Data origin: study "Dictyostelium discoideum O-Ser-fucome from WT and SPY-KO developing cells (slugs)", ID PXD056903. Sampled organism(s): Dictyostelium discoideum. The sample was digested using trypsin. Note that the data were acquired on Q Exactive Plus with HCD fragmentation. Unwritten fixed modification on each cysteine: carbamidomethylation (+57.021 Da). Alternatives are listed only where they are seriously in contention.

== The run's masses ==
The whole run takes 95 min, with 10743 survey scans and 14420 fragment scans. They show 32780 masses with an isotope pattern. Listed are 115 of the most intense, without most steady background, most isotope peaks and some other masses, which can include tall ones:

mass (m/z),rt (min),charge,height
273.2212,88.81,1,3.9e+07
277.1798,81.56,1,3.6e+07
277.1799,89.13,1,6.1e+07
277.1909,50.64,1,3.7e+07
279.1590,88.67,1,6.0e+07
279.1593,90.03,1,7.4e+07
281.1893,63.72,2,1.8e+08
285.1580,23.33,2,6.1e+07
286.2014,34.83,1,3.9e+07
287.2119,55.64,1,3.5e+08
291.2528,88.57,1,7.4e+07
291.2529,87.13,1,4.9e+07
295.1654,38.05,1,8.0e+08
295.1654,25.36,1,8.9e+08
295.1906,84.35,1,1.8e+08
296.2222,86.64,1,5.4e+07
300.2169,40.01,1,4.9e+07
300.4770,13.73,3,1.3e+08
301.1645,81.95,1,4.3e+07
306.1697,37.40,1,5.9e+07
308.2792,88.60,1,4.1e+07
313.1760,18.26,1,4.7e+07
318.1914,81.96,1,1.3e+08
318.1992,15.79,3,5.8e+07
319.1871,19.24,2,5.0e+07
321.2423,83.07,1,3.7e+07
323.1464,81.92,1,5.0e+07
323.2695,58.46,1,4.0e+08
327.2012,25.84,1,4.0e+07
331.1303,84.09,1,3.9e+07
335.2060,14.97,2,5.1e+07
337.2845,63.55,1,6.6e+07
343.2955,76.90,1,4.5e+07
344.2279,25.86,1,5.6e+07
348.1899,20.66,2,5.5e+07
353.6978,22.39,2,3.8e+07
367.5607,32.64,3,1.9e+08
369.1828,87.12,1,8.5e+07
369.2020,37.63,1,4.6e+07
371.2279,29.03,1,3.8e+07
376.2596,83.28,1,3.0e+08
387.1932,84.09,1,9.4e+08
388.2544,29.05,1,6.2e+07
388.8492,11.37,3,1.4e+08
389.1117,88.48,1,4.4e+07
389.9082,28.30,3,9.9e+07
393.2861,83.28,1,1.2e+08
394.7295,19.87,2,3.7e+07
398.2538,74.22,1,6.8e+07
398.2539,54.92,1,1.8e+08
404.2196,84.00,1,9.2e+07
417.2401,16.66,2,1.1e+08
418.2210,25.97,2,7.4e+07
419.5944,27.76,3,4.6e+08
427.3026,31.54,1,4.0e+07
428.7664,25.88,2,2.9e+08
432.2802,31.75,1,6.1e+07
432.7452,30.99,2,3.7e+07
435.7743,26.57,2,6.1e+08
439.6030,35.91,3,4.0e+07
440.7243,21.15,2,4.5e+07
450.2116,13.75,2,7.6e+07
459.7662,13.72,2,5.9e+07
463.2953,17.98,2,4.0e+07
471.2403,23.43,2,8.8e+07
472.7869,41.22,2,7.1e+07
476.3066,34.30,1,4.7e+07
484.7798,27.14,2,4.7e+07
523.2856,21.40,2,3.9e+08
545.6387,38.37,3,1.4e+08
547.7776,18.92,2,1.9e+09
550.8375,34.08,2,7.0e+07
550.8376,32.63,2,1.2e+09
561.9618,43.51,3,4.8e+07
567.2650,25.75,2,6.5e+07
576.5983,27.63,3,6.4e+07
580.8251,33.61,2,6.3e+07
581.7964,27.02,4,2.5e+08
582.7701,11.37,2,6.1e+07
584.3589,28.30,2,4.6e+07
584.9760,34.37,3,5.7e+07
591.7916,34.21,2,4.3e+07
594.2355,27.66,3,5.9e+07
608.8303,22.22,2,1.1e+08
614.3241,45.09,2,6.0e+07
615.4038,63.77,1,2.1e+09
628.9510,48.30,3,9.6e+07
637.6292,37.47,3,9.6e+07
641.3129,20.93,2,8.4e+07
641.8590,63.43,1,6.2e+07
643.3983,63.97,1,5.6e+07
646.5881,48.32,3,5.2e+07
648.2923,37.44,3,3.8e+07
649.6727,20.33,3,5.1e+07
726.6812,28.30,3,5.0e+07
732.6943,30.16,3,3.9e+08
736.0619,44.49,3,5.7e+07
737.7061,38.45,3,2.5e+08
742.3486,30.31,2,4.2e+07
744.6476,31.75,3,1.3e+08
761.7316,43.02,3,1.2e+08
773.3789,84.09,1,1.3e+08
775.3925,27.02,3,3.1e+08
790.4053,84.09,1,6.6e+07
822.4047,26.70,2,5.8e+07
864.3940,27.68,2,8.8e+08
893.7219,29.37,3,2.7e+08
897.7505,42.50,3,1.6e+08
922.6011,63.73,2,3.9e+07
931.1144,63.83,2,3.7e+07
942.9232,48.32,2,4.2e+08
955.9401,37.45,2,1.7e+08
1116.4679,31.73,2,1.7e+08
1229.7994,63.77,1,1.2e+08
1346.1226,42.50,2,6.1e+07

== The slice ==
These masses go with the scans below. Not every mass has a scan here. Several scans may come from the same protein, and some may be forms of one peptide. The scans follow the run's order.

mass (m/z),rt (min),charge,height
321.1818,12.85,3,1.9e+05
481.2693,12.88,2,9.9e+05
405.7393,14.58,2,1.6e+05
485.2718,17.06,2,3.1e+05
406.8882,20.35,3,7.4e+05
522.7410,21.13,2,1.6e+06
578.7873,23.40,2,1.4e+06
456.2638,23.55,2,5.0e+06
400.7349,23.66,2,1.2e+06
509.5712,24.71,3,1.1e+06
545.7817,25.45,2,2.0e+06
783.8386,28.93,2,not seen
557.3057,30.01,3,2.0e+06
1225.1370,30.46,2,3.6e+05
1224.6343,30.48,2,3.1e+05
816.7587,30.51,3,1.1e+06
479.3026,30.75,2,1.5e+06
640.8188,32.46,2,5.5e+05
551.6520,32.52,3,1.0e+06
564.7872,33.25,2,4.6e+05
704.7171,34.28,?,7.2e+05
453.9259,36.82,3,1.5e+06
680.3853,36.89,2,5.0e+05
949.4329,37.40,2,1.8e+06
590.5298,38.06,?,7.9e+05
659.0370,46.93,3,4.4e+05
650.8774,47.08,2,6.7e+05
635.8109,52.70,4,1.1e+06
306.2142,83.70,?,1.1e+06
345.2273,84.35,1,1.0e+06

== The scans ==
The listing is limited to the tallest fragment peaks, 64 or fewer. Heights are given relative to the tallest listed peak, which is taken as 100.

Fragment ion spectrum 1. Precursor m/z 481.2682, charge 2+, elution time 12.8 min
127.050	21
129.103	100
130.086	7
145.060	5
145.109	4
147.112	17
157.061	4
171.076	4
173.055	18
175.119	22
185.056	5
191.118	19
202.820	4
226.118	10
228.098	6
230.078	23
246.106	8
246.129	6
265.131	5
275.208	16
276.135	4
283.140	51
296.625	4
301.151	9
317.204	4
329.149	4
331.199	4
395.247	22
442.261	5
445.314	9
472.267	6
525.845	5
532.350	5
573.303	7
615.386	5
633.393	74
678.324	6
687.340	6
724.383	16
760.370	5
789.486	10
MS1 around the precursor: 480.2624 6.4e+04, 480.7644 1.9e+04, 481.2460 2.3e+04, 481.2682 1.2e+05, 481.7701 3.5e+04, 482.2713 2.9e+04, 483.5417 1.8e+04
Explained peaks: [(147.112, "y1 +K"), (275.208, "y2 +K"), (445.314, "y4 +GL"), (532.350, "y5 +S"), (633.393, "y6 +T"), (317.204, "y6²⁺"), (789.486, "y8 +GV"), (395.247, "y8²⁺"), (173.055, "b2 +GD"), (230.078, "b3 +G"), (329.149, "b4 +V"), (687.340, "b8"), (129.103, "y1-H2O"), (130.086, "y1-NH3"), (615.386, "y6-H2O"), (145.060, "a2"), (301.151, "a4"), (472.267, "prec-H2O²⁺")]
Best hit: GDGVTSGLKK (confidence 99%)
Source protein: Adenylyl cyclase-associated protein (cap, P54654)

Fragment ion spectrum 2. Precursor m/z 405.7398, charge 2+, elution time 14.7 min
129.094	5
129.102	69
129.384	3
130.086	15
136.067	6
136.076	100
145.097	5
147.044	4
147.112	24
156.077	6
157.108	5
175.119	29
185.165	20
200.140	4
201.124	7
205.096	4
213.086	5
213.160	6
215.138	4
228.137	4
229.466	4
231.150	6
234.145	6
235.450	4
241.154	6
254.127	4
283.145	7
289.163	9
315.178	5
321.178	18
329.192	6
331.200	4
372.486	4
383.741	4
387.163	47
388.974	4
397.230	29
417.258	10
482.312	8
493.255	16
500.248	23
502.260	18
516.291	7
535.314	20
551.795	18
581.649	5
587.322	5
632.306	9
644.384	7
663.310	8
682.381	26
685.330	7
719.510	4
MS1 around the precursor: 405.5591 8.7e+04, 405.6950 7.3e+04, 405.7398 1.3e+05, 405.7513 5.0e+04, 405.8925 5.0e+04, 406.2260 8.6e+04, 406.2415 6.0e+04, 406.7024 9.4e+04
Explained peaks: [(147.112, "y1 +K"), (234.145, "y2 +S"), (321.178, "y3 +S"), (535.314, "y5 +TI"), (682.381, "y6 +F"), (129.102, "y1-H2O"), (130.086, "y1-NH3"), (397.230, "prec-NH3²⁺")]
Best hit: KFTISSK (confidence 80%)
Source protein: Histone H2B.v3 (H2Bv3, Q54LP8), if the peptide is right
Another precursor seems to contribute: RDDIANINRK, 3+, precursor 405.56. Ions: b3 387.163, y3 417.258, b4 500.248, y5 644.384, b6 685.330

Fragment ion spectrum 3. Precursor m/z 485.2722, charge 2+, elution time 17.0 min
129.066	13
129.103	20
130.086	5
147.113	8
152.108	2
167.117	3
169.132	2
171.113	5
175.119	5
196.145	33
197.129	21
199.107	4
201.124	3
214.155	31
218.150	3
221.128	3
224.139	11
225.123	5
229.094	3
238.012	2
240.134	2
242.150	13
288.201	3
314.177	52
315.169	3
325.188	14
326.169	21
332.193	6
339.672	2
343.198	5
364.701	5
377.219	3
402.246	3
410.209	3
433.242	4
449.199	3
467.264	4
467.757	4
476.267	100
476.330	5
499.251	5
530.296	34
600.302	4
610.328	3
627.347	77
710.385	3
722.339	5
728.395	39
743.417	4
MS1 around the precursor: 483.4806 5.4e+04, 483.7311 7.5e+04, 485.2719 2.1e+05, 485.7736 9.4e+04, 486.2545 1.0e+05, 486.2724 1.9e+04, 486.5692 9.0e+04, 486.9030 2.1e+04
Explained peaks: [(147.113, "y1 +K"), (218.150, "y2 +A"), (332.193, "y3 +N"), (433.242, "y4 +T"), (530.296, "y5 +P"), (627.347, "y6 +P"), (314.177, "y6²⁺"), (728.395, "y7 +T"), (364.701, "y7²⁺"), (242.150, "b2 +QI"), (343.198, "b3 +T"), (129.103, "y1-H2O"), (130.086, "y1-NH3"), (201.124, "y2-NH3"), (315.169, "y3-NH3"), (710.385, "y7-H2O"), (224.139, "b2-H2O"), (225.123, "b2-NH3"), (325.188, "b3-H2O"), (326.169, "b3-NH3"), (214.155, "a2"), (476.267, "prec-H2O²⁺"), (171.113, "internal-TP-CO"), (199.107, "internal-TP")]
Best hit: QITPPTNAK (confidence 99%)
Source protein: Histone H2B.v3 (H2Bv3, Q54LP8)

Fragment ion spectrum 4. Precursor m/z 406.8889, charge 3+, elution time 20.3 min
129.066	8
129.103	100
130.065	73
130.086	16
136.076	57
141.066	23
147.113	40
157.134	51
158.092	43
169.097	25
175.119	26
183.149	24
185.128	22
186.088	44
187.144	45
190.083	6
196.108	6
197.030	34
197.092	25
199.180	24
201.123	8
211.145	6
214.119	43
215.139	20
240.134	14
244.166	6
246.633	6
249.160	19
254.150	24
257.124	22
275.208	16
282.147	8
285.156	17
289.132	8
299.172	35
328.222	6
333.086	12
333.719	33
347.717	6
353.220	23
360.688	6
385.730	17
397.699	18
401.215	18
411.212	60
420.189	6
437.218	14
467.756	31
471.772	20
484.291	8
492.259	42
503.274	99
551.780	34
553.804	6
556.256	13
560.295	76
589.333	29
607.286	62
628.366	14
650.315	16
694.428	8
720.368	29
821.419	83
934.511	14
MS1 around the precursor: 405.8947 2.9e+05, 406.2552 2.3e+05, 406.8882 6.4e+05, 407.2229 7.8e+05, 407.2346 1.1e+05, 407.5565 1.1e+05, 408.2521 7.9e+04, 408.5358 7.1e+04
Explained peaks: [(147.113, "y1 +K"), (275.208, "y2 +K"), (492.259, "y4 +GC"), (246.633, "y4²⁺"), (607.286, "y5 +D"), (720.368, "y6 +L"), (360.688, "y6²⁺"), (821.419, "y7 +T"), (411.212, "y7²⁺"), (934.511, "y8 +I"), (467.756, "y8²⁺"), (503.274, "y9²⁺ +A"), (560.295, "y10²⁺ +N"), (214.119, "b2 +VN"), (285.156, "b3 +A"), (129.103, "y1-H2O"), (130.086, "y1-NH3"), (551.780, "y10-NH3²⁺"), (196.108, "b2-H2O"), (197.092, "b2-NH3"), (401.215, "prec-NH3³⁺"), (157.134, "internal-AI-CO"), (158.092, "internal-NA-CO"), (185.128, "internal-AI"), (186.088, "internal-NA"), (187.144, "internal-IT-CO"), (215.139, "internal-IT"), (289.132, "internal-CK"), (299.172, "internal-NAI"), (328.222, "internal-ITL"), (333.086, "internal-DGC")]
Best hit: VNAITLDGCKK (confidence 99%)
Source protein: Adenylyl cyclase-associated protein (cap, P54654)

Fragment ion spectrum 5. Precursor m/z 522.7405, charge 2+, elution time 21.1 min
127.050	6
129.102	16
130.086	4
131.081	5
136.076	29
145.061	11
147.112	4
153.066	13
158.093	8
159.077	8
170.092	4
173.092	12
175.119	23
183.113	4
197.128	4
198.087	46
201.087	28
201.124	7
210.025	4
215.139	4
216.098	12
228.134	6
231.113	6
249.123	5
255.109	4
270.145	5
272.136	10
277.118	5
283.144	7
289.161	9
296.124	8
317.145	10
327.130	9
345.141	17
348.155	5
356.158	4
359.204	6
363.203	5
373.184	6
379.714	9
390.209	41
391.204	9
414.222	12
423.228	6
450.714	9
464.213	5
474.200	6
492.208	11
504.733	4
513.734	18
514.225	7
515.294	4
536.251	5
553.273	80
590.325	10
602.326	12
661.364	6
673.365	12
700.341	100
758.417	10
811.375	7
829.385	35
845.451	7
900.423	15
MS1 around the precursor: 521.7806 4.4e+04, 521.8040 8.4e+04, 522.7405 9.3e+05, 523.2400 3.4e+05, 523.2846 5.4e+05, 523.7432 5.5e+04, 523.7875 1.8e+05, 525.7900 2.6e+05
Explained peaks: [(175.119, "y1 +R"), (289.161, "y2 +N"), (390.209, "y3 +T"), (553.273, "y4 +Y"), (700.341, "y5 +F"), (829.385, "y6 +E"), (900.423, "y7 +A"), (450.714, "y7²⁺"), (145.061, "b2 +GS"), (216.098, "b3 +A"), (345.141, "b4 +E"), (492.208, "b5 +F"), (158.093, "y1-NH3"), (272.136, "y2-NH3"), (373.184, "y3-NH3"), (536.251, "y4-NH3"), (811.375, "y6-H2O"), (127.050, "b2-H2O"), (198.087, "b3-H2O"), (327.130, "b4-H2O"), (474.200, "b5-H2O"), (317.145, "a4"), (464.213, "a5"), (513.734, "prec-H2O²⁺"), (514.225, "prec-NH3²⁺"), (131.081, "internal-SA-CO"), (159.077, "internal-SA"), (173.092, "internal-AE-CO"), (201.087, "internal-AE"), (249.123, "internal-EF-CO"), (277.118, "internal-EF"), (348.155, "internal-AEF"), (136.076, "immonium Y")]
Best hit: GSAEFYTNR (confidence 99%)
Source protein: Adenylyl cyclase-associated protein (cap, P54654)
Another precursor seems to contribute: LSSPATLNSR, 2+, precursor 523.29. Ions: b2 201.124, y5 590.325, y6 661.364, y7 758.417, y8 845.451

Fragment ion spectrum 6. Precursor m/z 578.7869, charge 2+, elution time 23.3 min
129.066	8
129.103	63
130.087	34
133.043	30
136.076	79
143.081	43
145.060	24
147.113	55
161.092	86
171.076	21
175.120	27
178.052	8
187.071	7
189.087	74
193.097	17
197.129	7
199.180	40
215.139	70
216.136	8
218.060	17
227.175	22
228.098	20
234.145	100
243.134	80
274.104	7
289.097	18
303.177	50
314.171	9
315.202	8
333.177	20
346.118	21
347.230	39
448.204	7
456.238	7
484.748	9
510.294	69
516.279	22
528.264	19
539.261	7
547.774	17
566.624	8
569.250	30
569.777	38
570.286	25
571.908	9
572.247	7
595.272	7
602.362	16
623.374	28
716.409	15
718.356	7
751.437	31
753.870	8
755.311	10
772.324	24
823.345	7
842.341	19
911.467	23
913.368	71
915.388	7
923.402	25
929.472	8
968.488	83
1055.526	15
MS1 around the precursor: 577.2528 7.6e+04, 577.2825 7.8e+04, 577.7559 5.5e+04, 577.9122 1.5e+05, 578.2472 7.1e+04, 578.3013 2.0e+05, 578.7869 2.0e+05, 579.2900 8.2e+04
Explained peaks: [(147.113, "y1 +K"), (234.145, "y2 +S"), (347.230, "y3 +L"), (510.294, "y4 +Y"), (623.374, "y5 +I"), (751.437, "y6 +Q"), (911.467, "y7 +C"), (456.238, "y7²⁺"), (968.488, "y8 +G"), (484.748, "y8²⁺"), (1055.526, "y9 +S"), (528.264, "y9²⁺"), (189.087, "b2 +TS"), (129.103, "y1-H2O"), (130.087, "y1-NH3"), (216.136, "y2-H2O"), (171.076, "b2-H2O"), (228.098, "b3-H2O"), (161.092, "a2"), (569.777, "prec-H2O²⁺"), (145.060, "internal-SG"), (218.060, "internal-GC"), (289.097, "internal-CQ"), (346.118, "internal-GCQ"), (133.043, "immonium C(cam)"), (136.076, "immonium Y")]
Best hit: TSGCQIYLSK (confidence 99%)
Source protein: Adenylyl cyclase-associated protein (cap, P54654)

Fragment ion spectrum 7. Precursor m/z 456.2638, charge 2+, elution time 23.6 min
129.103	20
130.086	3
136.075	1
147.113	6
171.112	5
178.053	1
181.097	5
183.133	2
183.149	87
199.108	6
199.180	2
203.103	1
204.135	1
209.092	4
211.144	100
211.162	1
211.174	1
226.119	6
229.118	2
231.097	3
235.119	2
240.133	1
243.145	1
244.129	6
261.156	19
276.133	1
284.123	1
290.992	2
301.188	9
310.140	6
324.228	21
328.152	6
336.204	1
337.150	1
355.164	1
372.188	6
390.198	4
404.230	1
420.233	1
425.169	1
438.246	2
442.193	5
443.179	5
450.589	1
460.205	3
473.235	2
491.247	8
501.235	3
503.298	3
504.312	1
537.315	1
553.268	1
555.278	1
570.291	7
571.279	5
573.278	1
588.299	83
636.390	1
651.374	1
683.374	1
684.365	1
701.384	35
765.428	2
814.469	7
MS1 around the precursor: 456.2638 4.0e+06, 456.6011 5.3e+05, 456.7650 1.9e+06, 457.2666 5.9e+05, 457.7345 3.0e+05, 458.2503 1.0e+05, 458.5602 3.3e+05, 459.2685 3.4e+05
Explained peaks: [(147.113, "y1 +K"), (261.156, "y2 +N"), (390.198, "y3 +E"), (491.247, "y4 +T"), (588.299, "y5 +P"), (701.384, "y6 +I"), (814.469, "y7 +L"), (211.144, "b2 +PL"), (324.228, "b3 +I"), (651.374, "b6 +PTE"), (129.103, "y1-H2O"), (130.086, "y1-NH3"), (243.145, "y2-H2O"), (244.129, "y2-NH3"), (372.188, "y3-H2O"), (473.235, "y4-H2O"), (570.291, "y5-H2O"), (683.374, "y6-H2O"), (183.149, "a2"), (171.112, "internal-PT-CO"), (181.097, "internal-PT-H2O"), (199.108, "internal-PT"), (203.103, "internal-TE-CO"), (231.097, "internal-TE"), (310.140, "internal-PTE-H2O"), (328.152, "internal-PTE"), (442.193, "internal-PTEN")]
Best hit: PLIPTENK (confidence 99%)
Source protein: Small ribosomal subunit protein eS10 (rps10, O77082)

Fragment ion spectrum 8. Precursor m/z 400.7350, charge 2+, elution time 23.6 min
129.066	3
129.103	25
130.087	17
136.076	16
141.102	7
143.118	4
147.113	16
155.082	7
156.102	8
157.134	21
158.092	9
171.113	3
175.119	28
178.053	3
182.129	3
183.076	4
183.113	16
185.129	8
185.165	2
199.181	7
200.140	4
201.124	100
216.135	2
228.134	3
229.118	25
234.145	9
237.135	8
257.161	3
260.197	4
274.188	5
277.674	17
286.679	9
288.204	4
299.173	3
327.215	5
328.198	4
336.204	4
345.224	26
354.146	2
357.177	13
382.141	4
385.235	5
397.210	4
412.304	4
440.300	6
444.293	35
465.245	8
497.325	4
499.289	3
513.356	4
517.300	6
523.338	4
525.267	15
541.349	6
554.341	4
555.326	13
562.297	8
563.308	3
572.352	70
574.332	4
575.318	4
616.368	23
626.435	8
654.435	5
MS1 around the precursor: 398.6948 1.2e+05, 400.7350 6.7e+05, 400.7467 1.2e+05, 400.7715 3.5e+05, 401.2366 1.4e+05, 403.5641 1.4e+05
Explained peaks: [(175.119, "y1 +R"), (274.188, "y2 +V"), (345.224, "y3 +A"), (444.293, "y4 +V"), (572.352, "y5 +Q"), (286.679, "y5²⁺"), (229.118, "b2 +DI"), (357.177, "b3 +Q"), (158.092, "y1-NH3"), (257.161, "y2-NH3"), (327.215, "y3-H2O"), (328.198, "y3-NH3"), (555.326, "y5-NH3"), (201.124, "a2"), (143.118, "internal-VA-CO"), (171.113, "internal-VA"), (200.140, "internal-QV-CO"), (228.134, "internal-QV"), (299.173, "internal-QVA")]
Best hit: DIQVAVR (confidence 99%)
Source protein: Histone H2B.v3 (H2Bv3, Q54LP8)

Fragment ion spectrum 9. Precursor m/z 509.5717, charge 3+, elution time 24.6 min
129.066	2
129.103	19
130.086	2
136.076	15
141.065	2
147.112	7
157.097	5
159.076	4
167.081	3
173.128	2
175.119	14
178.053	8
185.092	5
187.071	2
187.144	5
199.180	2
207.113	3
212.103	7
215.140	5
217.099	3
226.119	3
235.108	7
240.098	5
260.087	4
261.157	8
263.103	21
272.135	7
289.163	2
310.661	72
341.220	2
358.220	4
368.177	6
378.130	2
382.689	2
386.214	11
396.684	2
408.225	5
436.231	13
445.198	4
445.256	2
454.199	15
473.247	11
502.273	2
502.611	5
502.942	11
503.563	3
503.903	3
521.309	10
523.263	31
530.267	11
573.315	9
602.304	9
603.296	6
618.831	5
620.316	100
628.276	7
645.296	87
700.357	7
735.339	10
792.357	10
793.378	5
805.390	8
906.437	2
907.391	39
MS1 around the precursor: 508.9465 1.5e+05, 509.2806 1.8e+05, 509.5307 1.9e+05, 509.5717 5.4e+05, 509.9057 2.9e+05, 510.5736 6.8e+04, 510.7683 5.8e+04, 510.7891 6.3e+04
Explained peaks: [(175.119, "y1 +R"), (289.163, "y2 +N"), (436.231, "y3 +F"), (523.263, "y4 +S"), (620.316, "y5 +P"), (310.661, "y5²⁺"), (735.339, "y6 +D"), (368.177, "y6²⁺"), (386.214, "b4"), (473.247, "b5 +S"), (530.267, "b6 +G"), (645.296, "b7 +D"), (792.357, "b8 +F"), (396.684, "b8²⁺"), (907.391, "b9 +D"), (454.199, "b9²⁺"), (272.135, "y2-NH3"), (602.304, "y5-H2O"), (445.198, "b9-H2O²⁺"), (358.220, "a4"), (502.273, "a6"), (503.563, "prec-H2O³⁺"), (129.066, "internal-GA"), (141.065, "internal-TG-H2O"), (157.097, "internal-PS-CO"), (159.076, "internal-TG"), (167.081, "internal-PS-H2O"), (185.092, "internal-PS"), (207.113, "internal-SF-CO"), (217.099, "internal-SF-H2O"), (235.108, "internal-SF"), (260.087, "internal-SGD"), (263.103, "internal-DF"), (378.130, "internal-DFD")]
Best hit: RTGASGDFDPSFNR (confidence 99%)
Source protein: Small ribosomal subunit protein eS10 (rps10, O77082)

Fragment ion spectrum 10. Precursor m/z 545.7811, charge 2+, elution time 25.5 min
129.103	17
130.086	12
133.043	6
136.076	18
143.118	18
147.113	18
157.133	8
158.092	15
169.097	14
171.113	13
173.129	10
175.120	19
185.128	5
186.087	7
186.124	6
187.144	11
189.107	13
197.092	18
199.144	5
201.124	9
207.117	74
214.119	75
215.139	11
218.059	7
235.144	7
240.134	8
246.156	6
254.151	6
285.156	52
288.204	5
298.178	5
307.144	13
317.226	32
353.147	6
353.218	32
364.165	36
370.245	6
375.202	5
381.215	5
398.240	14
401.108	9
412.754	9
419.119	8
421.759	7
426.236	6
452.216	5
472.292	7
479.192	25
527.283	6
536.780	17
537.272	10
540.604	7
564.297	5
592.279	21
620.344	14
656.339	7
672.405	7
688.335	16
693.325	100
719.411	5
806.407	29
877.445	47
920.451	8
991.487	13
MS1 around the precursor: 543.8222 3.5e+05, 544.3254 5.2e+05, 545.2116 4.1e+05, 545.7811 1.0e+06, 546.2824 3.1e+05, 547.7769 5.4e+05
Against scan 4, this peptide measures about 128.10 Da lighter. Shared peaks include scan 4's b2, b3 and y1. Shifted by that mass: scan 4's y4 to 364.165 (y3 here), y5 to 479.192 (y4 here), y6 to 592.279 (y5 here), y7 to 693.325 (y6 here), y8 to 806.407 (y7 here).
Explained peaks: [(147.113, "y1 +K"), (307.144, "y2 +C"), (364.165, "y3 +G"), (479.192, "y4 +D"), (592.279, "y5 +L"), (693.325, "y6 +T"), (806.407, "y7 +I"), (877.445, "y8 +A"), (991.487, "y9 +N"), (214.119, "b2 +VN"), (285.156, "b3 +A"), (398.240, "b4 +I"), (129.103, "y1-H2O"), (130.086, "y1-NH3"), (197.092, "b2-NH3"), (381.215, "b4-NH3"), (186.124, "a2"), (370.245, "a4"), (536.780, "prec-H2O²⁺"), (537.272, "prec-NH3²⁺"), (157.133, "internal-AI-CO"), (158.092, "internal-NA-CO"), (185.128, "internal-AI"), (186.087, "internal-NA"), (187.144, "internal-IT-CO"), (215.139, "internal-IT"), (218.059, "internal-GC"), (133.043, "immonium C(cam)")]
Best hit: VNAITLDGCK (confidence 99%)
Source protein: Adenylyl cyclase-associated protein (cap, P54654)

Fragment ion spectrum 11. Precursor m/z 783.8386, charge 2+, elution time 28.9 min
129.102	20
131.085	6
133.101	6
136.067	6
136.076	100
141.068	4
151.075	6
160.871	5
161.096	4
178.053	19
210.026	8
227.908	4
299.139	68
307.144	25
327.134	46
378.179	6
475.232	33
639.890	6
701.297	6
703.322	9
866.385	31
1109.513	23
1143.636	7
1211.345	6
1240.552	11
Explained peaks: [(307.144, "y2 +CK"), (378.179, "y3 +A"), (475.232, "y4 +P"), (703.322, "y6 +NN"), (866.385, "y7 +Y"), (1109.513, "y10 +SGV"), (1240.552, "y11 +M"), (327.134, "b2 +YY"), (701.297, "b6"), (129.102, "y1-H2O"), (299.139, "a2"), (136.076, "immonium Y")]
Best hit: YYMSGVYNNPACK (confidence 99%)
Source protein: Counting factor associated protein D (cfaD, Q54TR1)

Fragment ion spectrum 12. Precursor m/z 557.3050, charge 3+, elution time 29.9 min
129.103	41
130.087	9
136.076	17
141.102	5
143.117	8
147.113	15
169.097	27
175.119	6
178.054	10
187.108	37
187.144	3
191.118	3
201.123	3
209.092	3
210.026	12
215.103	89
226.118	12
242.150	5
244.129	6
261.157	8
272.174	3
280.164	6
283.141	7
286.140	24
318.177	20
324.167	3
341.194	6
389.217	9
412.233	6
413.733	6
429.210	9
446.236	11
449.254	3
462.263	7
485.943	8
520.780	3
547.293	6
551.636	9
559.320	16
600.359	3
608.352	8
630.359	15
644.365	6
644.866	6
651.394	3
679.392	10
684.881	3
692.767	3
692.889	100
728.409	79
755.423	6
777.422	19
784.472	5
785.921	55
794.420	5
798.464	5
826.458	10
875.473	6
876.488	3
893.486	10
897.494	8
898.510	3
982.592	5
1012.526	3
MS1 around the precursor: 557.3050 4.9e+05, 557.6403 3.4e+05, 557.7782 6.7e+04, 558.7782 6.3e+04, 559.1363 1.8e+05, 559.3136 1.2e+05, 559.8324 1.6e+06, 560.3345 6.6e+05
Explained peaks: [(147.113, "y1 +K"), (261.157, "y2 +N"), (318.177, "y3 +G"), (446.236, "y4 +Q"), (559.320, "y5 +L"), (280.164, "y5²⁺"), (630.359, "y6 +A"), (777.422, "y7 +F"), (389.217, "y7²⁺"), (876.488, "y8 +V"), (644.365, "y12²⁺"), (692.889, "y13²⁺ +P"), (462.263, "y13³⁺"), (728.409, "y14²⁺ +A"), (485.943, "y14³⁺"), (785.921, "y15²⁺ +D"), (215.103, "b2 +VD"), (286.140, "b3 +A"), (794.420, "b8"), (893.486, "b9 +V"), (520.780, "b10²⁺ +F"), (129.103, "y1-H2O"), (130.087, "y1-NH3"), (244.129, "y2-NH3"), (429.210, "y4-NH3"), (875.473, "b9-H2O"), (547.293, "b11-H2O²⁺"), (187.108, "a2"), (551.636, "prec-NH3³⁺"), (141.102, "internal-AP-CO"), (169.097, "internal-AP"), (242.150, "internal-LQ"), (341.194, "internal-PSR"), (412.233, "internal-APSR"), (608.352, "internal-PSRPAV"), (644.866, "y12²⁺ 13C")]
Best hit: VDAPSRPAVFALQGNK (confidence 99%)
Source protein: Adenylyl cyclase-associated protein (cap, P54654)

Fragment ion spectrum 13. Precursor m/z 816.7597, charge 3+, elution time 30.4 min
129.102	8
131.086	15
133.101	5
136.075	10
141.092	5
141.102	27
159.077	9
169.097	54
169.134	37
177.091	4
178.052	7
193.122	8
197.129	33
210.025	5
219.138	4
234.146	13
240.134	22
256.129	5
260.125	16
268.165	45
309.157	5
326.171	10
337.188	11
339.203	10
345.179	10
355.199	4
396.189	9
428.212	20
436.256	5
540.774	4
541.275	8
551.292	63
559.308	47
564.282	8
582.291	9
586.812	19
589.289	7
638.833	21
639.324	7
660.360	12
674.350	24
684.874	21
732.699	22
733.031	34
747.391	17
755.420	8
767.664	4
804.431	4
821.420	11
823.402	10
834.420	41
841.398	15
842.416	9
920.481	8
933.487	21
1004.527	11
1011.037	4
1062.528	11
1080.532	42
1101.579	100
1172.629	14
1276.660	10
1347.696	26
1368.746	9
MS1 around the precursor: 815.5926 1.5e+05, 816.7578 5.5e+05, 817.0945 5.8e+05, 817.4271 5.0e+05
Explained peaks: [(234.146, "y2 +SK"), (559.308, "y5 +PVE"), (660.360, "y6 +T"), (747.391, "y7 +S"), (834.420, "y8 +S"), (933.487, "y9 +V"), (1004.527, "y10 +A"), (1101.579, "y11 +P"), (551.292, "y11²⁺"), (1172.629, "y12 +A"), (586.812, "y12²⁺"), (1368.746, "y14 +PV"), (684.874, "y14²⁺"), (804.431, "y17²⁺ +PAA"), (1011.037, "y22²⁺"), (159.077, "b2 +SA"), (260.125, "b3 +T"), (428.212, "b5 +PA"), (841.398, "b10"), (1080.532, "b13 +PAA"), (1276.660, "b15 +PV"), (1347.696, "b16 +A"), (129.102, "y1-H2O"), (345.179, "y3-H2O"), (823.402, "b10-H2O"), (1062.528, "b13-H2O"), (141.102, "internal-PA-CO"), (169.097, "internal-PA"), (169.134, "internal-PV-CO"), (197.129, "internal-PV"), (240.134, "internal-APA"), (256.129, "internal-PAS"), (268.165, "internal-APV"), (326.171, "internal-PVE"), (337.188, "internal-PAPA"), (339.203, "internal-AAPV"), (355.199, "internal-PAVS"), (436.256, "internal-PAAPV")]
Best hit: SATPAPASSAPAAPVAPAVSSTPVESK (confidence 99%)
Source protein: Adenylyl cyclase-associated protein (cap, P54654)

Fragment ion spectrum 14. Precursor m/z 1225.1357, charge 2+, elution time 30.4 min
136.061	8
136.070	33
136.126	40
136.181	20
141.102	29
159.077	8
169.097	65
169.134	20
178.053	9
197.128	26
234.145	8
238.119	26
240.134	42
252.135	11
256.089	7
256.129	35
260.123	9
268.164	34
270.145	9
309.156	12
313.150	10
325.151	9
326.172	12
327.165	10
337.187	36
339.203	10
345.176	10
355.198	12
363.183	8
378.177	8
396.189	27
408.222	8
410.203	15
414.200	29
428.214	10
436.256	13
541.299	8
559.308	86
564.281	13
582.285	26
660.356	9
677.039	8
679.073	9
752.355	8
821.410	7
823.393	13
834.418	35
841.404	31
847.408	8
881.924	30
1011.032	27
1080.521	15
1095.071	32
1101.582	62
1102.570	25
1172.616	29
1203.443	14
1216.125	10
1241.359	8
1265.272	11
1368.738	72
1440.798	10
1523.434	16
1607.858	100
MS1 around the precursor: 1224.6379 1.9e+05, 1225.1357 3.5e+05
Explained peaks: [(234.145, "y2 +SK"), (363.183, "y3 +E"), (559.308, "y5 +PV"), (660.356, "y6 +T"), (834.418, "y8 +SS"), (1101.582, "y11 +PAV"), (1172.616, "y12 +A"), (1368.738, "y14 +PV"), (1607.858, "y17 +PAA"), (1011.032, "y22²⁺"), (1095.071, "y24²⁺ +PA"), (159.077, "b2 +SA"), (260.123, "b3 +T"), (428.214, "b5 +PA"), (841.404, "b10"), (1080.521, "b13 +PAA"), (345.176, "y3-H2O"), (541.299, "y5-H2O"), (410.203, "b5-H2O"), (752.355, "b9-H2O"), (823.393, "b10-H2O"), (1216.125, "prec-NH3²⁺"), (141.102, "internal-PA-CO"), (169.097, "internal-PA"), (169.134, "internal-PV-CO"), (197.128, "internal-PV"), (238.119, "internal-PAS-H2O"), (240.134, "internal-APA"), (252.135, "internal-ATP-H2O"), (256.129, "internal-PAS"), (268.164, "internal-APV"), (270.145, "internal-ATP"), (326.172, "internal-PVE"), (327.165, "internal-APAS"), (337.187, "internal-PAPA"), (339.203, "internal-AAPV"), (355.198, "internal-PAVS"), (414.200, "internal-PASSA"), (436.256, "internal-PAAPV")]
Best hit: SATPAPASSAPAAPVAPAVSSTPVESK via the M+1 peak (confidence 90%)
Source protein: Adenylyl cyclase-associated protein (cap, P54654)

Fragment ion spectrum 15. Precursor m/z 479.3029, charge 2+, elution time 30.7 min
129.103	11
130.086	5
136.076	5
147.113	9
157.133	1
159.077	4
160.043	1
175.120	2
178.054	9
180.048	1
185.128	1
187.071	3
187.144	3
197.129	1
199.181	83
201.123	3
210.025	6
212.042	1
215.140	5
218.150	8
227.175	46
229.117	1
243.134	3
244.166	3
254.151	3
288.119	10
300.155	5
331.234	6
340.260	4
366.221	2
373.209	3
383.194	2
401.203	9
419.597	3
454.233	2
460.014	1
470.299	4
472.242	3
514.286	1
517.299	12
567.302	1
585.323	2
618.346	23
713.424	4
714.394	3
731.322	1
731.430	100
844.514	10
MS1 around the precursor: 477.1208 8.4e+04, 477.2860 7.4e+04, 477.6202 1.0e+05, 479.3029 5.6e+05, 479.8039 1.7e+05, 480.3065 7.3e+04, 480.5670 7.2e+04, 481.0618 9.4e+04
Explained peaks: [(147.113, "y1 +K"), (218.150, "y2 +A"), (331.234, "y3 +L"), (517.299, "y5 +GE"), (618.346, "y6 +T"), (731.430, "y7 +L"), (366.221, "y7²⁺"), (844.514, "y8 +I"), (227.175, "b2 +II"), (340.260, "b3 +L"), (129.103, "y1-H2O"), (130.086, "y1-NH3"), (201.123, "y2-NH3"), (713.424, "y7-H2O"), (199.181, "a2"), (470.299, "prec-H2O²⁺"), (157.133, "internal-LA-CO"), (159.077, "internal-TG"), (185.128, "internal-LA"), (187.071, "internal-GE"), (187.144, "internal-LT-CO"), (197.129, "internal-LT-H2O"), (215.140, "internal-LT"), (243.134, "internal-EL"), (288.119, "internal-TGE"), (300.155, "internal-GEL"), (401.203, "internal-LTGE")]
Best hit: IILTGELAK (confidence 99%)
Source protein: Histone H2B.v3 (H2Bv3, Q54LP8)

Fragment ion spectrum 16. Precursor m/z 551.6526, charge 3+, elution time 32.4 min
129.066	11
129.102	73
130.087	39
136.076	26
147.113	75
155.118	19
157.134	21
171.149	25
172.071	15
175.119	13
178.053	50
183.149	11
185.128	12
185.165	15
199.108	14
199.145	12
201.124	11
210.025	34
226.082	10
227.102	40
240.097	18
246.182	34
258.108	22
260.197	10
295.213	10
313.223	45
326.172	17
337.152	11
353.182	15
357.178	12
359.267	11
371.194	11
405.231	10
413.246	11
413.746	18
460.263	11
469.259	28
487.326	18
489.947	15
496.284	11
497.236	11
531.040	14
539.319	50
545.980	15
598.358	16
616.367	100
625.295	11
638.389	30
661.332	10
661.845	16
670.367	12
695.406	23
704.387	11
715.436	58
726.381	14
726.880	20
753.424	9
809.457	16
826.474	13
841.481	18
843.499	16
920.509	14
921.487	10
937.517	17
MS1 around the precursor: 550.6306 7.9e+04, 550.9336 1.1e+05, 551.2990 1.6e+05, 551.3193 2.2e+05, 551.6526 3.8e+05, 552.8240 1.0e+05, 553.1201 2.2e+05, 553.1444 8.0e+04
Explained peaks: [(147.113, "y1 +K"), (246.182, "y2 +V"), (359.267, "y3 +L"), (487.326, "y4 +Q"), (616.367, "y5 +E"), (715.436, "y6 +V"), (843.499, "y7 +Q"), (670.367, "y12²⁺"), (313.223, "b3 +KLA"), (539.319, "b5 +PE"), (638.389, "b6 +V"), (695.406, "b7 +G"), (809.457, "b8 +N"), (405.231, "b8²⁺"), (937.517, "b9 +Q"), (469.259, "b9²⁺"), (753.424, "b14²⁺"), (129.102, "y1-H2O"), (130.087, "y1-NH3"), (598.358, "y5-H2O"), (826.474, "y7-NH3"), (413.246, "y7-H2O²⁺"), (661.845, "y12-NH3²⁺"), (295.213, "b3-H2O"), (157.134, "internal-LA-CO"), (172.071, "internal-GN"), (185.128, "internal-LA"), (199.108, "internal-PE-CO"), (227.102, "internal-PE"), (240.097, "internal-EQ-H2O"), (258.108, "internal-EQ"), (326.172, "internal-PEV"), (353.182, "internal-EQL-H2O"), (357.178, "internal-QVE"), (371.194, "internal-EQL"), (497.236, "internal-PEVGN"), (625.295, "internal-PEVGNQ"), (413.746, "y7-H2O²⁺ 13C")]
Best hit: KLAPEVGNQVEQLVK via the M+1 peak (confidence 99%)
Source protein: Adenylyl cyclase-associated protein (cap, P54654)

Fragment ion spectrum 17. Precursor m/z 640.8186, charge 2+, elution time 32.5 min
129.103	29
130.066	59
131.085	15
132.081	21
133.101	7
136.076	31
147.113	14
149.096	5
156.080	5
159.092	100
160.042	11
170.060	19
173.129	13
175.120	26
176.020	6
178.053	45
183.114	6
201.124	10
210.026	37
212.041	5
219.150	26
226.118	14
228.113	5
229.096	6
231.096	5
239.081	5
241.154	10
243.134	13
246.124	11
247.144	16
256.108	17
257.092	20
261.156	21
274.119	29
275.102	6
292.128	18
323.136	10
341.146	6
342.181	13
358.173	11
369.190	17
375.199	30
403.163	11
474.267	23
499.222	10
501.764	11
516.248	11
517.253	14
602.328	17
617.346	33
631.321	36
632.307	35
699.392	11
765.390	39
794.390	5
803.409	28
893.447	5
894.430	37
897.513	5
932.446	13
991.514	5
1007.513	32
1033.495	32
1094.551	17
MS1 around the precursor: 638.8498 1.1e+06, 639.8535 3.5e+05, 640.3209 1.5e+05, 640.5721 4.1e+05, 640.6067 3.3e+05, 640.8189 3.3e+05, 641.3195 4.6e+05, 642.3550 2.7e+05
Explained peaks: [(147.113, "y1 +K"), (261.156, "y2 +N"), (375.199, "y3 +N"), (474.267, "y4 +V"), (602.328, "y5 +Q"), (765.390, "y6 +Y"), (894.430, "y7 +E"), (1007.513, "y8 +I"), (1094.551, "y9 +S"), (274.119, "b2 +WS"), (516.248, "b4 +IE"), (129.103, "y1-H2O"), (358.173, "y3-NH3"), (256.108, "b2-H2O"), (369.190, "b3-H2O"), (246.124, "a2"), (632.307, "prec-NH3²⁺"), (173.129, "internal-SI-CO"), (183.114, "internal-SI-H2O"), (201.124, "internal-SI"), (229.096, "internal-NN"), (243.134, "internal-IE"), (292.128, "internal-YQ"), (136.076, "immonium Y"), (159.092, "immonium W")]
Best hit: WSIEYQVNNK (confidence 99%)
Source protein: Adenylyl cyclase-associated protein (cap, P54654)

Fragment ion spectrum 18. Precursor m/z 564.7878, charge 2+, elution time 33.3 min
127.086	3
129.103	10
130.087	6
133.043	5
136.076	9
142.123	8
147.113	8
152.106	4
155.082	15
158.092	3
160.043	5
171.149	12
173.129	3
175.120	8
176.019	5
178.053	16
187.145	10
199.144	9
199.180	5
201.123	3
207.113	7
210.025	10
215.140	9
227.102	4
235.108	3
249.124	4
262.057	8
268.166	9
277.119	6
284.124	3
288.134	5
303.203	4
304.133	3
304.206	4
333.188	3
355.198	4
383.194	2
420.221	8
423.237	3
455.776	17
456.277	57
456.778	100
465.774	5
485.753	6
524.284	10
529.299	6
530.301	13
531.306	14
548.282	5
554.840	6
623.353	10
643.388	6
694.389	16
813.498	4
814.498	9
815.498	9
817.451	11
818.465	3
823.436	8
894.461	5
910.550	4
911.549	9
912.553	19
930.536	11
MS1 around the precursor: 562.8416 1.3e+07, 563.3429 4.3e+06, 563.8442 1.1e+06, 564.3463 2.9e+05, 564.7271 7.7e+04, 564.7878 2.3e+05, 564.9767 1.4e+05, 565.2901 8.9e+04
Explained peaks: [(175.120, "y1 +R"), (423.237, "y3 +TF"), (524.284, "y4 +T"), (623.353, "y5 +V"), (694.389, "y6 +A"), (823.436, "y7 +E"), (485.753, "y8²⁺ +F"), (158.092, "y1-NH3"), (288.134, "b3-H2O")]
Best hit: ASFEAVTTFR (confidence 90%)
Source protein: Ras-like protein rasC (rasC, P32253)

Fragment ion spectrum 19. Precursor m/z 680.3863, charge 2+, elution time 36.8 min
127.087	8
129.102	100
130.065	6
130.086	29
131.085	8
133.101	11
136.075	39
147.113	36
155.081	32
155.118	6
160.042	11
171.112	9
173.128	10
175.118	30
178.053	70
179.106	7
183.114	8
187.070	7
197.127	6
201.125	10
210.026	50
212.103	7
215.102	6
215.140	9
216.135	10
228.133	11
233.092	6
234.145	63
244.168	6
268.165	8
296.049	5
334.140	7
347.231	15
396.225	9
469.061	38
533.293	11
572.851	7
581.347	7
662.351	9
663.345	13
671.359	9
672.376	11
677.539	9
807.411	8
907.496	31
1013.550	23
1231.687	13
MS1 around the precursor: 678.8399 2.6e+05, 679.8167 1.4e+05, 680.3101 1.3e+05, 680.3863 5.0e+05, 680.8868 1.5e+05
Explained peaks: [(147.113, "y1 +K"), (234.145, "y2 +S"), (347.231, "y3 +L"), (533.293, "y5 +GE"), (907.496, "y9"), (1231.687, "y13"), (581.347, "b7"), (1013.550, "b11"), (129.102, "y1-H2O"), (130.086, "y1-NH3"), (216.135, "y2-H2O"), (662.351, "y6-H2O"), (663.345, "y6-NH3"), (212.103, "internal-GPG"), (334.140, "internal-FGE"), (396.225, "internal-PGLGA")]
Best hit: KGPGLGAVFGELSK (confidence 99%)
Source protein: Adenylyl cyclase-associated protein (cap, P54654)

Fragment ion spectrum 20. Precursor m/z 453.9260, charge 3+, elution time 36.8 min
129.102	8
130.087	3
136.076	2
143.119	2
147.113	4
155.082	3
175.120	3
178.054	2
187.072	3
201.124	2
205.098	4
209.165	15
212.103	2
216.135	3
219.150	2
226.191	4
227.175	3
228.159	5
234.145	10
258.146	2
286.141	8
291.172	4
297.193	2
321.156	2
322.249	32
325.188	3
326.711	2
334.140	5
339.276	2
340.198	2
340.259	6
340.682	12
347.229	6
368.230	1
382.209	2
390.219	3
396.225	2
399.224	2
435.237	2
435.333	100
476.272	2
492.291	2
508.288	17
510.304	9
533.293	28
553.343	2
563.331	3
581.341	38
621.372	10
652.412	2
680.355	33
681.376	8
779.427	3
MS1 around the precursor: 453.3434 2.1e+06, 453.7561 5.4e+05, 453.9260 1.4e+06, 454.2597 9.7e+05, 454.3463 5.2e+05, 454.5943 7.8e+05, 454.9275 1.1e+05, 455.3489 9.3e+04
The same neutral mass as scan 19, at another charge and at about the same time. Shared peaks include that scan's b7, y1, y2, y3 and y5.
Explained peaks: [(147.113, "y1 +K"), (234.145, "y2 +S"), (347.229, "y3 +L"), (476.272, "y4 +E"), (533.293, "y5 +G"), (680.355, "y6 +F"), (340.682, "y6²⁺"), (779.427, "y7 +V"), (390.219, "y7²⁺"), (340.198, "b4"), (510.304, "b6 +LG"), (581.341, "b7 +A"), (291.172, "b7²⁺"), (129.102, "y1-H2O"), (130.087, "y1-NH3"), (216.135, "y2-H2O"), (258.146, "y5-H2O²⁺"), (492.291, "b6-H2O"), (563.331, "b7-H2O"), (553.343, "a7"), (212.103, "internal-GPG"), (325.188, "internal-GPGL"), (334.140, "internal-FGE"), (396.225, "internal-PGLGA")]
Best hit: KGPGLGAVFGELSK (confidence 99%)
Source protein: Adenylyl cyclase-associated protein (cap, P54654)

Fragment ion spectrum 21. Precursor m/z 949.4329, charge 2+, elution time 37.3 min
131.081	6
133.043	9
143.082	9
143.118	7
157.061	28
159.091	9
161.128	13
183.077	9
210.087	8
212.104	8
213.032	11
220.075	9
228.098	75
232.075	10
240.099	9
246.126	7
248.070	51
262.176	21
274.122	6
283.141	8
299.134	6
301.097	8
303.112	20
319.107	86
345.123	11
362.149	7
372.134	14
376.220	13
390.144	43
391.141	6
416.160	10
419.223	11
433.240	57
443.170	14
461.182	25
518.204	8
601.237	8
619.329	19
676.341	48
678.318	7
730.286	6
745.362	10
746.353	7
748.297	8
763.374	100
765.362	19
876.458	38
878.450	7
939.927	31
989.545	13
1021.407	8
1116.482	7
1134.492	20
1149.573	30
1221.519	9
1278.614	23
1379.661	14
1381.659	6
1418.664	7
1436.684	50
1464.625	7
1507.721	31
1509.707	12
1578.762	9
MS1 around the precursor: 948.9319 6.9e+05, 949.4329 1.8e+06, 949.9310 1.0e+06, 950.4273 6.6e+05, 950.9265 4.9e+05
Explained peaks: -
Best hit: not identified

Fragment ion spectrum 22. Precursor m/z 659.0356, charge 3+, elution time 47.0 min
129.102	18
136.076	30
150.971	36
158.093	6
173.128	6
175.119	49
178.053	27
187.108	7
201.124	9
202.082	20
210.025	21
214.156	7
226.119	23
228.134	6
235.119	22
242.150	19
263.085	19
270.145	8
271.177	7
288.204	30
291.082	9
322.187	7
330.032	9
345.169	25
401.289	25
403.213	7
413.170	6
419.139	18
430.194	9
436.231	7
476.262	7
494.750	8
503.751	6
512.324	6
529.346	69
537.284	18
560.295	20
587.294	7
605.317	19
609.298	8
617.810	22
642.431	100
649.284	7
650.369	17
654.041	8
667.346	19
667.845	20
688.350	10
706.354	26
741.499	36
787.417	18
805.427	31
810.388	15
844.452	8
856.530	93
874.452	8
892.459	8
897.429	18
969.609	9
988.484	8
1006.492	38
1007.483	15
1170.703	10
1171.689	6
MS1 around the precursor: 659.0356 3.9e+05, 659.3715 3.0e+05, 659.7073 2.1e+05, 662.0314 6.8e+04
Explained peaks: [(175.119, "y1 +R"), (288.204, "y2 +L"), (401.289, "y3 +I"), (529.346, "y4 +Q"), (642.431, "y5 +L"), (741.499, "y6 +V"), (856.530, "y7 +D"), (969.609, "y8 +L"), (1170.703, "y10 +SN"), (235.119, "b2 +HP"), (476.262, "b4 +QI"), (706.354, "b6 +ET"), (805.427, "b7 +V"), (403.213, "b7²⁺"), (892.459, "b8 +S"), (1006.492, "b9 +N"), (503.751, "b9²⁺"), (560.295, "b10²⁺ +L"), (617.810, "b11²⁺ +D"), (667.346, "b12²⁺ +V"), (844.452, "b15²⁺ +LQI"), (158.093, "y1-NH3"), (271.177, "y2-NH3"), (512.324, "y4-NH3"), (345.169, "b3-H2O"), (587.294, "b5-H2O"), (688.350, "b6-H2O"), (787.417, "b7-H2O"), (874.452, "b8-H2O"), (988.484, "b9-H2O"), (494.750, "b9-H2O²⁺"), (609.298, "b11-NH3²⁺"), (173.128, "internal-TV-CO"), (187.108, "internal-VS"), (201.124, "internal-TV"), (202.082, "internal-SN"), (214.156, "internal-QI-CO"), (226.119, "internal-PQ"), (228.134, "internal-NL"), (242.150, "internal-QI"), (430.194, "internal-SNLD"), (667.845, "b12²⁺ 13C")]
Best hit: HPQIETVSNLDVLQILR (confidence 99%)
Source protein: Small ribosomal subunit protein eS10 (rps10, O77082)

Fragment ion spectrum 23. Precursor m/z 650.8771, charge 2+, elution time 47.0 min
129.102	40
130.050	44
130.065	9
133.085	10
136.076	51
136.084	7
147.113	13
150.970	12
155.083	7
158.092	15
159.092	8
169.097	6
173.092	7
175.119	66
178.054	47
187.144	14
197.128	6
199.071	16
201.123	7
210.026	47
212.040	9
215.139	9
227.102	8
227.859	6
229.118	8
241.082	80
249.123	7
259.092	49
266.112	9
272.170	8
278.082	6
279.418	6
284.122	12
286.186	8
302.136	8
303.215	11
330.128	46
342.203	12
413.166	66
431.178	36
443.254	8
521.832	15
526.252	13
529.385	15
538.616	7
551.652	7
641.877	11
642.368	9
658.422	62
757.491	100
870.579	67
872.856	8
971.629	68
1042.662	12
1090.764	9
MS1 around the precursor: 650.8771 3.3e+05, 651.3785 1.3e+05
Explained peaks: [(175.119, "y1 +R"), (303.215, "y2 +K"), (529.385, "y4 +LL"), (658.422, "y5 +E"), (757.491, "y6 +V"), (870.579, "y7 +I"), (971.629, "y8 +T"), (1042.662, "y9 +A"), (521.832, "y9²⁺"), (130.050, "b1 +[+42.0106]-S"), (259.092, "b2 +E"), (330.128, "b3 +A"), (431.178, "b4 +T"), (158.092, "y1-NH3"), (286.186, "y2-NH3"), (241.082, "b2-H2O"), (413.166, "b4-H2O"), (526.252, "b5-H2O"), (302.136, "a3"), (641.877, "prec-H2O²⁺"), (642.368, "prec-NH3²⁺"), (155.083, "internal-AT-H2O"), (173.092, "internal-AT"), (187.144, "internal-TI-CO"), (197.128, "internal-TI-H2O"), (201.123, "internal-VE-CO"), (215.139, "internal-TI"), (229.118, "internal-VE"), (342.203, "internal-IVE")]
Best hit: [+42.0106]-SEATIVELLKR (confidence 99%)
Source protein: Adenylyl cyclase-associated protein (cap, P54654)

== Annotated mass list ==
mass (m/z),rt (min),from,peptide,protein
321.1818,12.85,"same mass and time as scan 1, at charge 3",GDGVTSGLKK,cap
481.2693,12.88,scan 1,GDGVTSGLKK,cap
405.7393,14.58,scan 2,KFTISSK (uncertain),"H2Bv3, if the peptide is right"
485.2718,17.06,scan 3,QITPPTNAK,H2Bv3
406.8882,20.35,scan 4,VNAITLDGCKK,cap
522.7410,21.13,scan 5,GSAEFYTNR,cap
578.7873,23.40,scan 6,TSGCQIYLSK,cap
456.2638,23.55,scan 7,PLIPTENK,rps10
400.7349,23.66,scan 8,DIQVAVR,H2Bv3
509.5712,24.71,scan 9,RTGASGDFDPSFNR,rps10
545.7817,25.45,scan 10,VNAITLDGCK,cap
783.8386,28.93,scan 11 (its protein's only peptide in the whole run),YYMSGVYNNPACK,cfaD (rests on one peptide)
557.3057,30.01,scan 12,VDAPSRPAVFALQGNK,cap
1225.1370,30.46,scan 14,SATPAPASSAPAAPVAPAVSSTPVESK via the M+1 peak,cap
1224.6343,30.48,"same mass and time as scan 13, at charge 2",SATPAPASSAPAAPVAPAVSSTPVESK,cap
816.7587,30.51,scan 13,SATPAPASSAPAAPVAPAVSSTPVESK,cap
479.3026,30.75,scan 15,IILTGELAK,H2Bv3
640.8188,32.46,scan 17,WSIEYQVNNK,cap
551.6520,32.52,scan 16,KLAPEVGNQVEQLVK via the M+1 peak,cap
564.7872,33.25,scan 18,ASFEAVTTFR,rasC
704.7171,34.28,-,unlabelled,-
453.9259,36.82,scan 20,KGPGLGAVFGELSK,cap
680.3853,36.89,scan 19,KGPGLGAVFGELSK,cap
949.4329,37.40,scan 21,unlabelled,-
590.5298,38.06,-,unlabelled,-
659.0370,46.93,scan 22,HPQIETVSNLDVLQILR,rps10
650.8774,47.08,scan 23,[+42.0106]-SEATIVELLKR,cap
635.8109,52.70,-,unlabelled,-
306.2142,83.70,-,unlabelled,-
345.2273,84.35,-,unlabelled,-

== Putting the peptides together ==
- Scans 1, 4, 5, 6, 10, 12, 13, 14, 16, 17, 19, 20 and 23: 11 peptides of Adenylyl cyclase-associated protein (cap, P54654). These scans cover residues 2-12, 72-86, 167-175, 224-274, 301-326, 355-365 and 401-410 of its 464 residues.
- Scans 3, 8 and 15: 3 peptides of Histone H2B.v3 (H2Bv3, Q54LP8). These scans cover residues 61-69 and 119-134 of its 154 residues. Scan 2 may belong here too.
- Scans 7, 9 and 22: 3 peptides of Small ribosomal subunit protein eS10 (rps10, O77082). These scans cover residues 2-9, 33-49 and 111-124 of its 154 residues.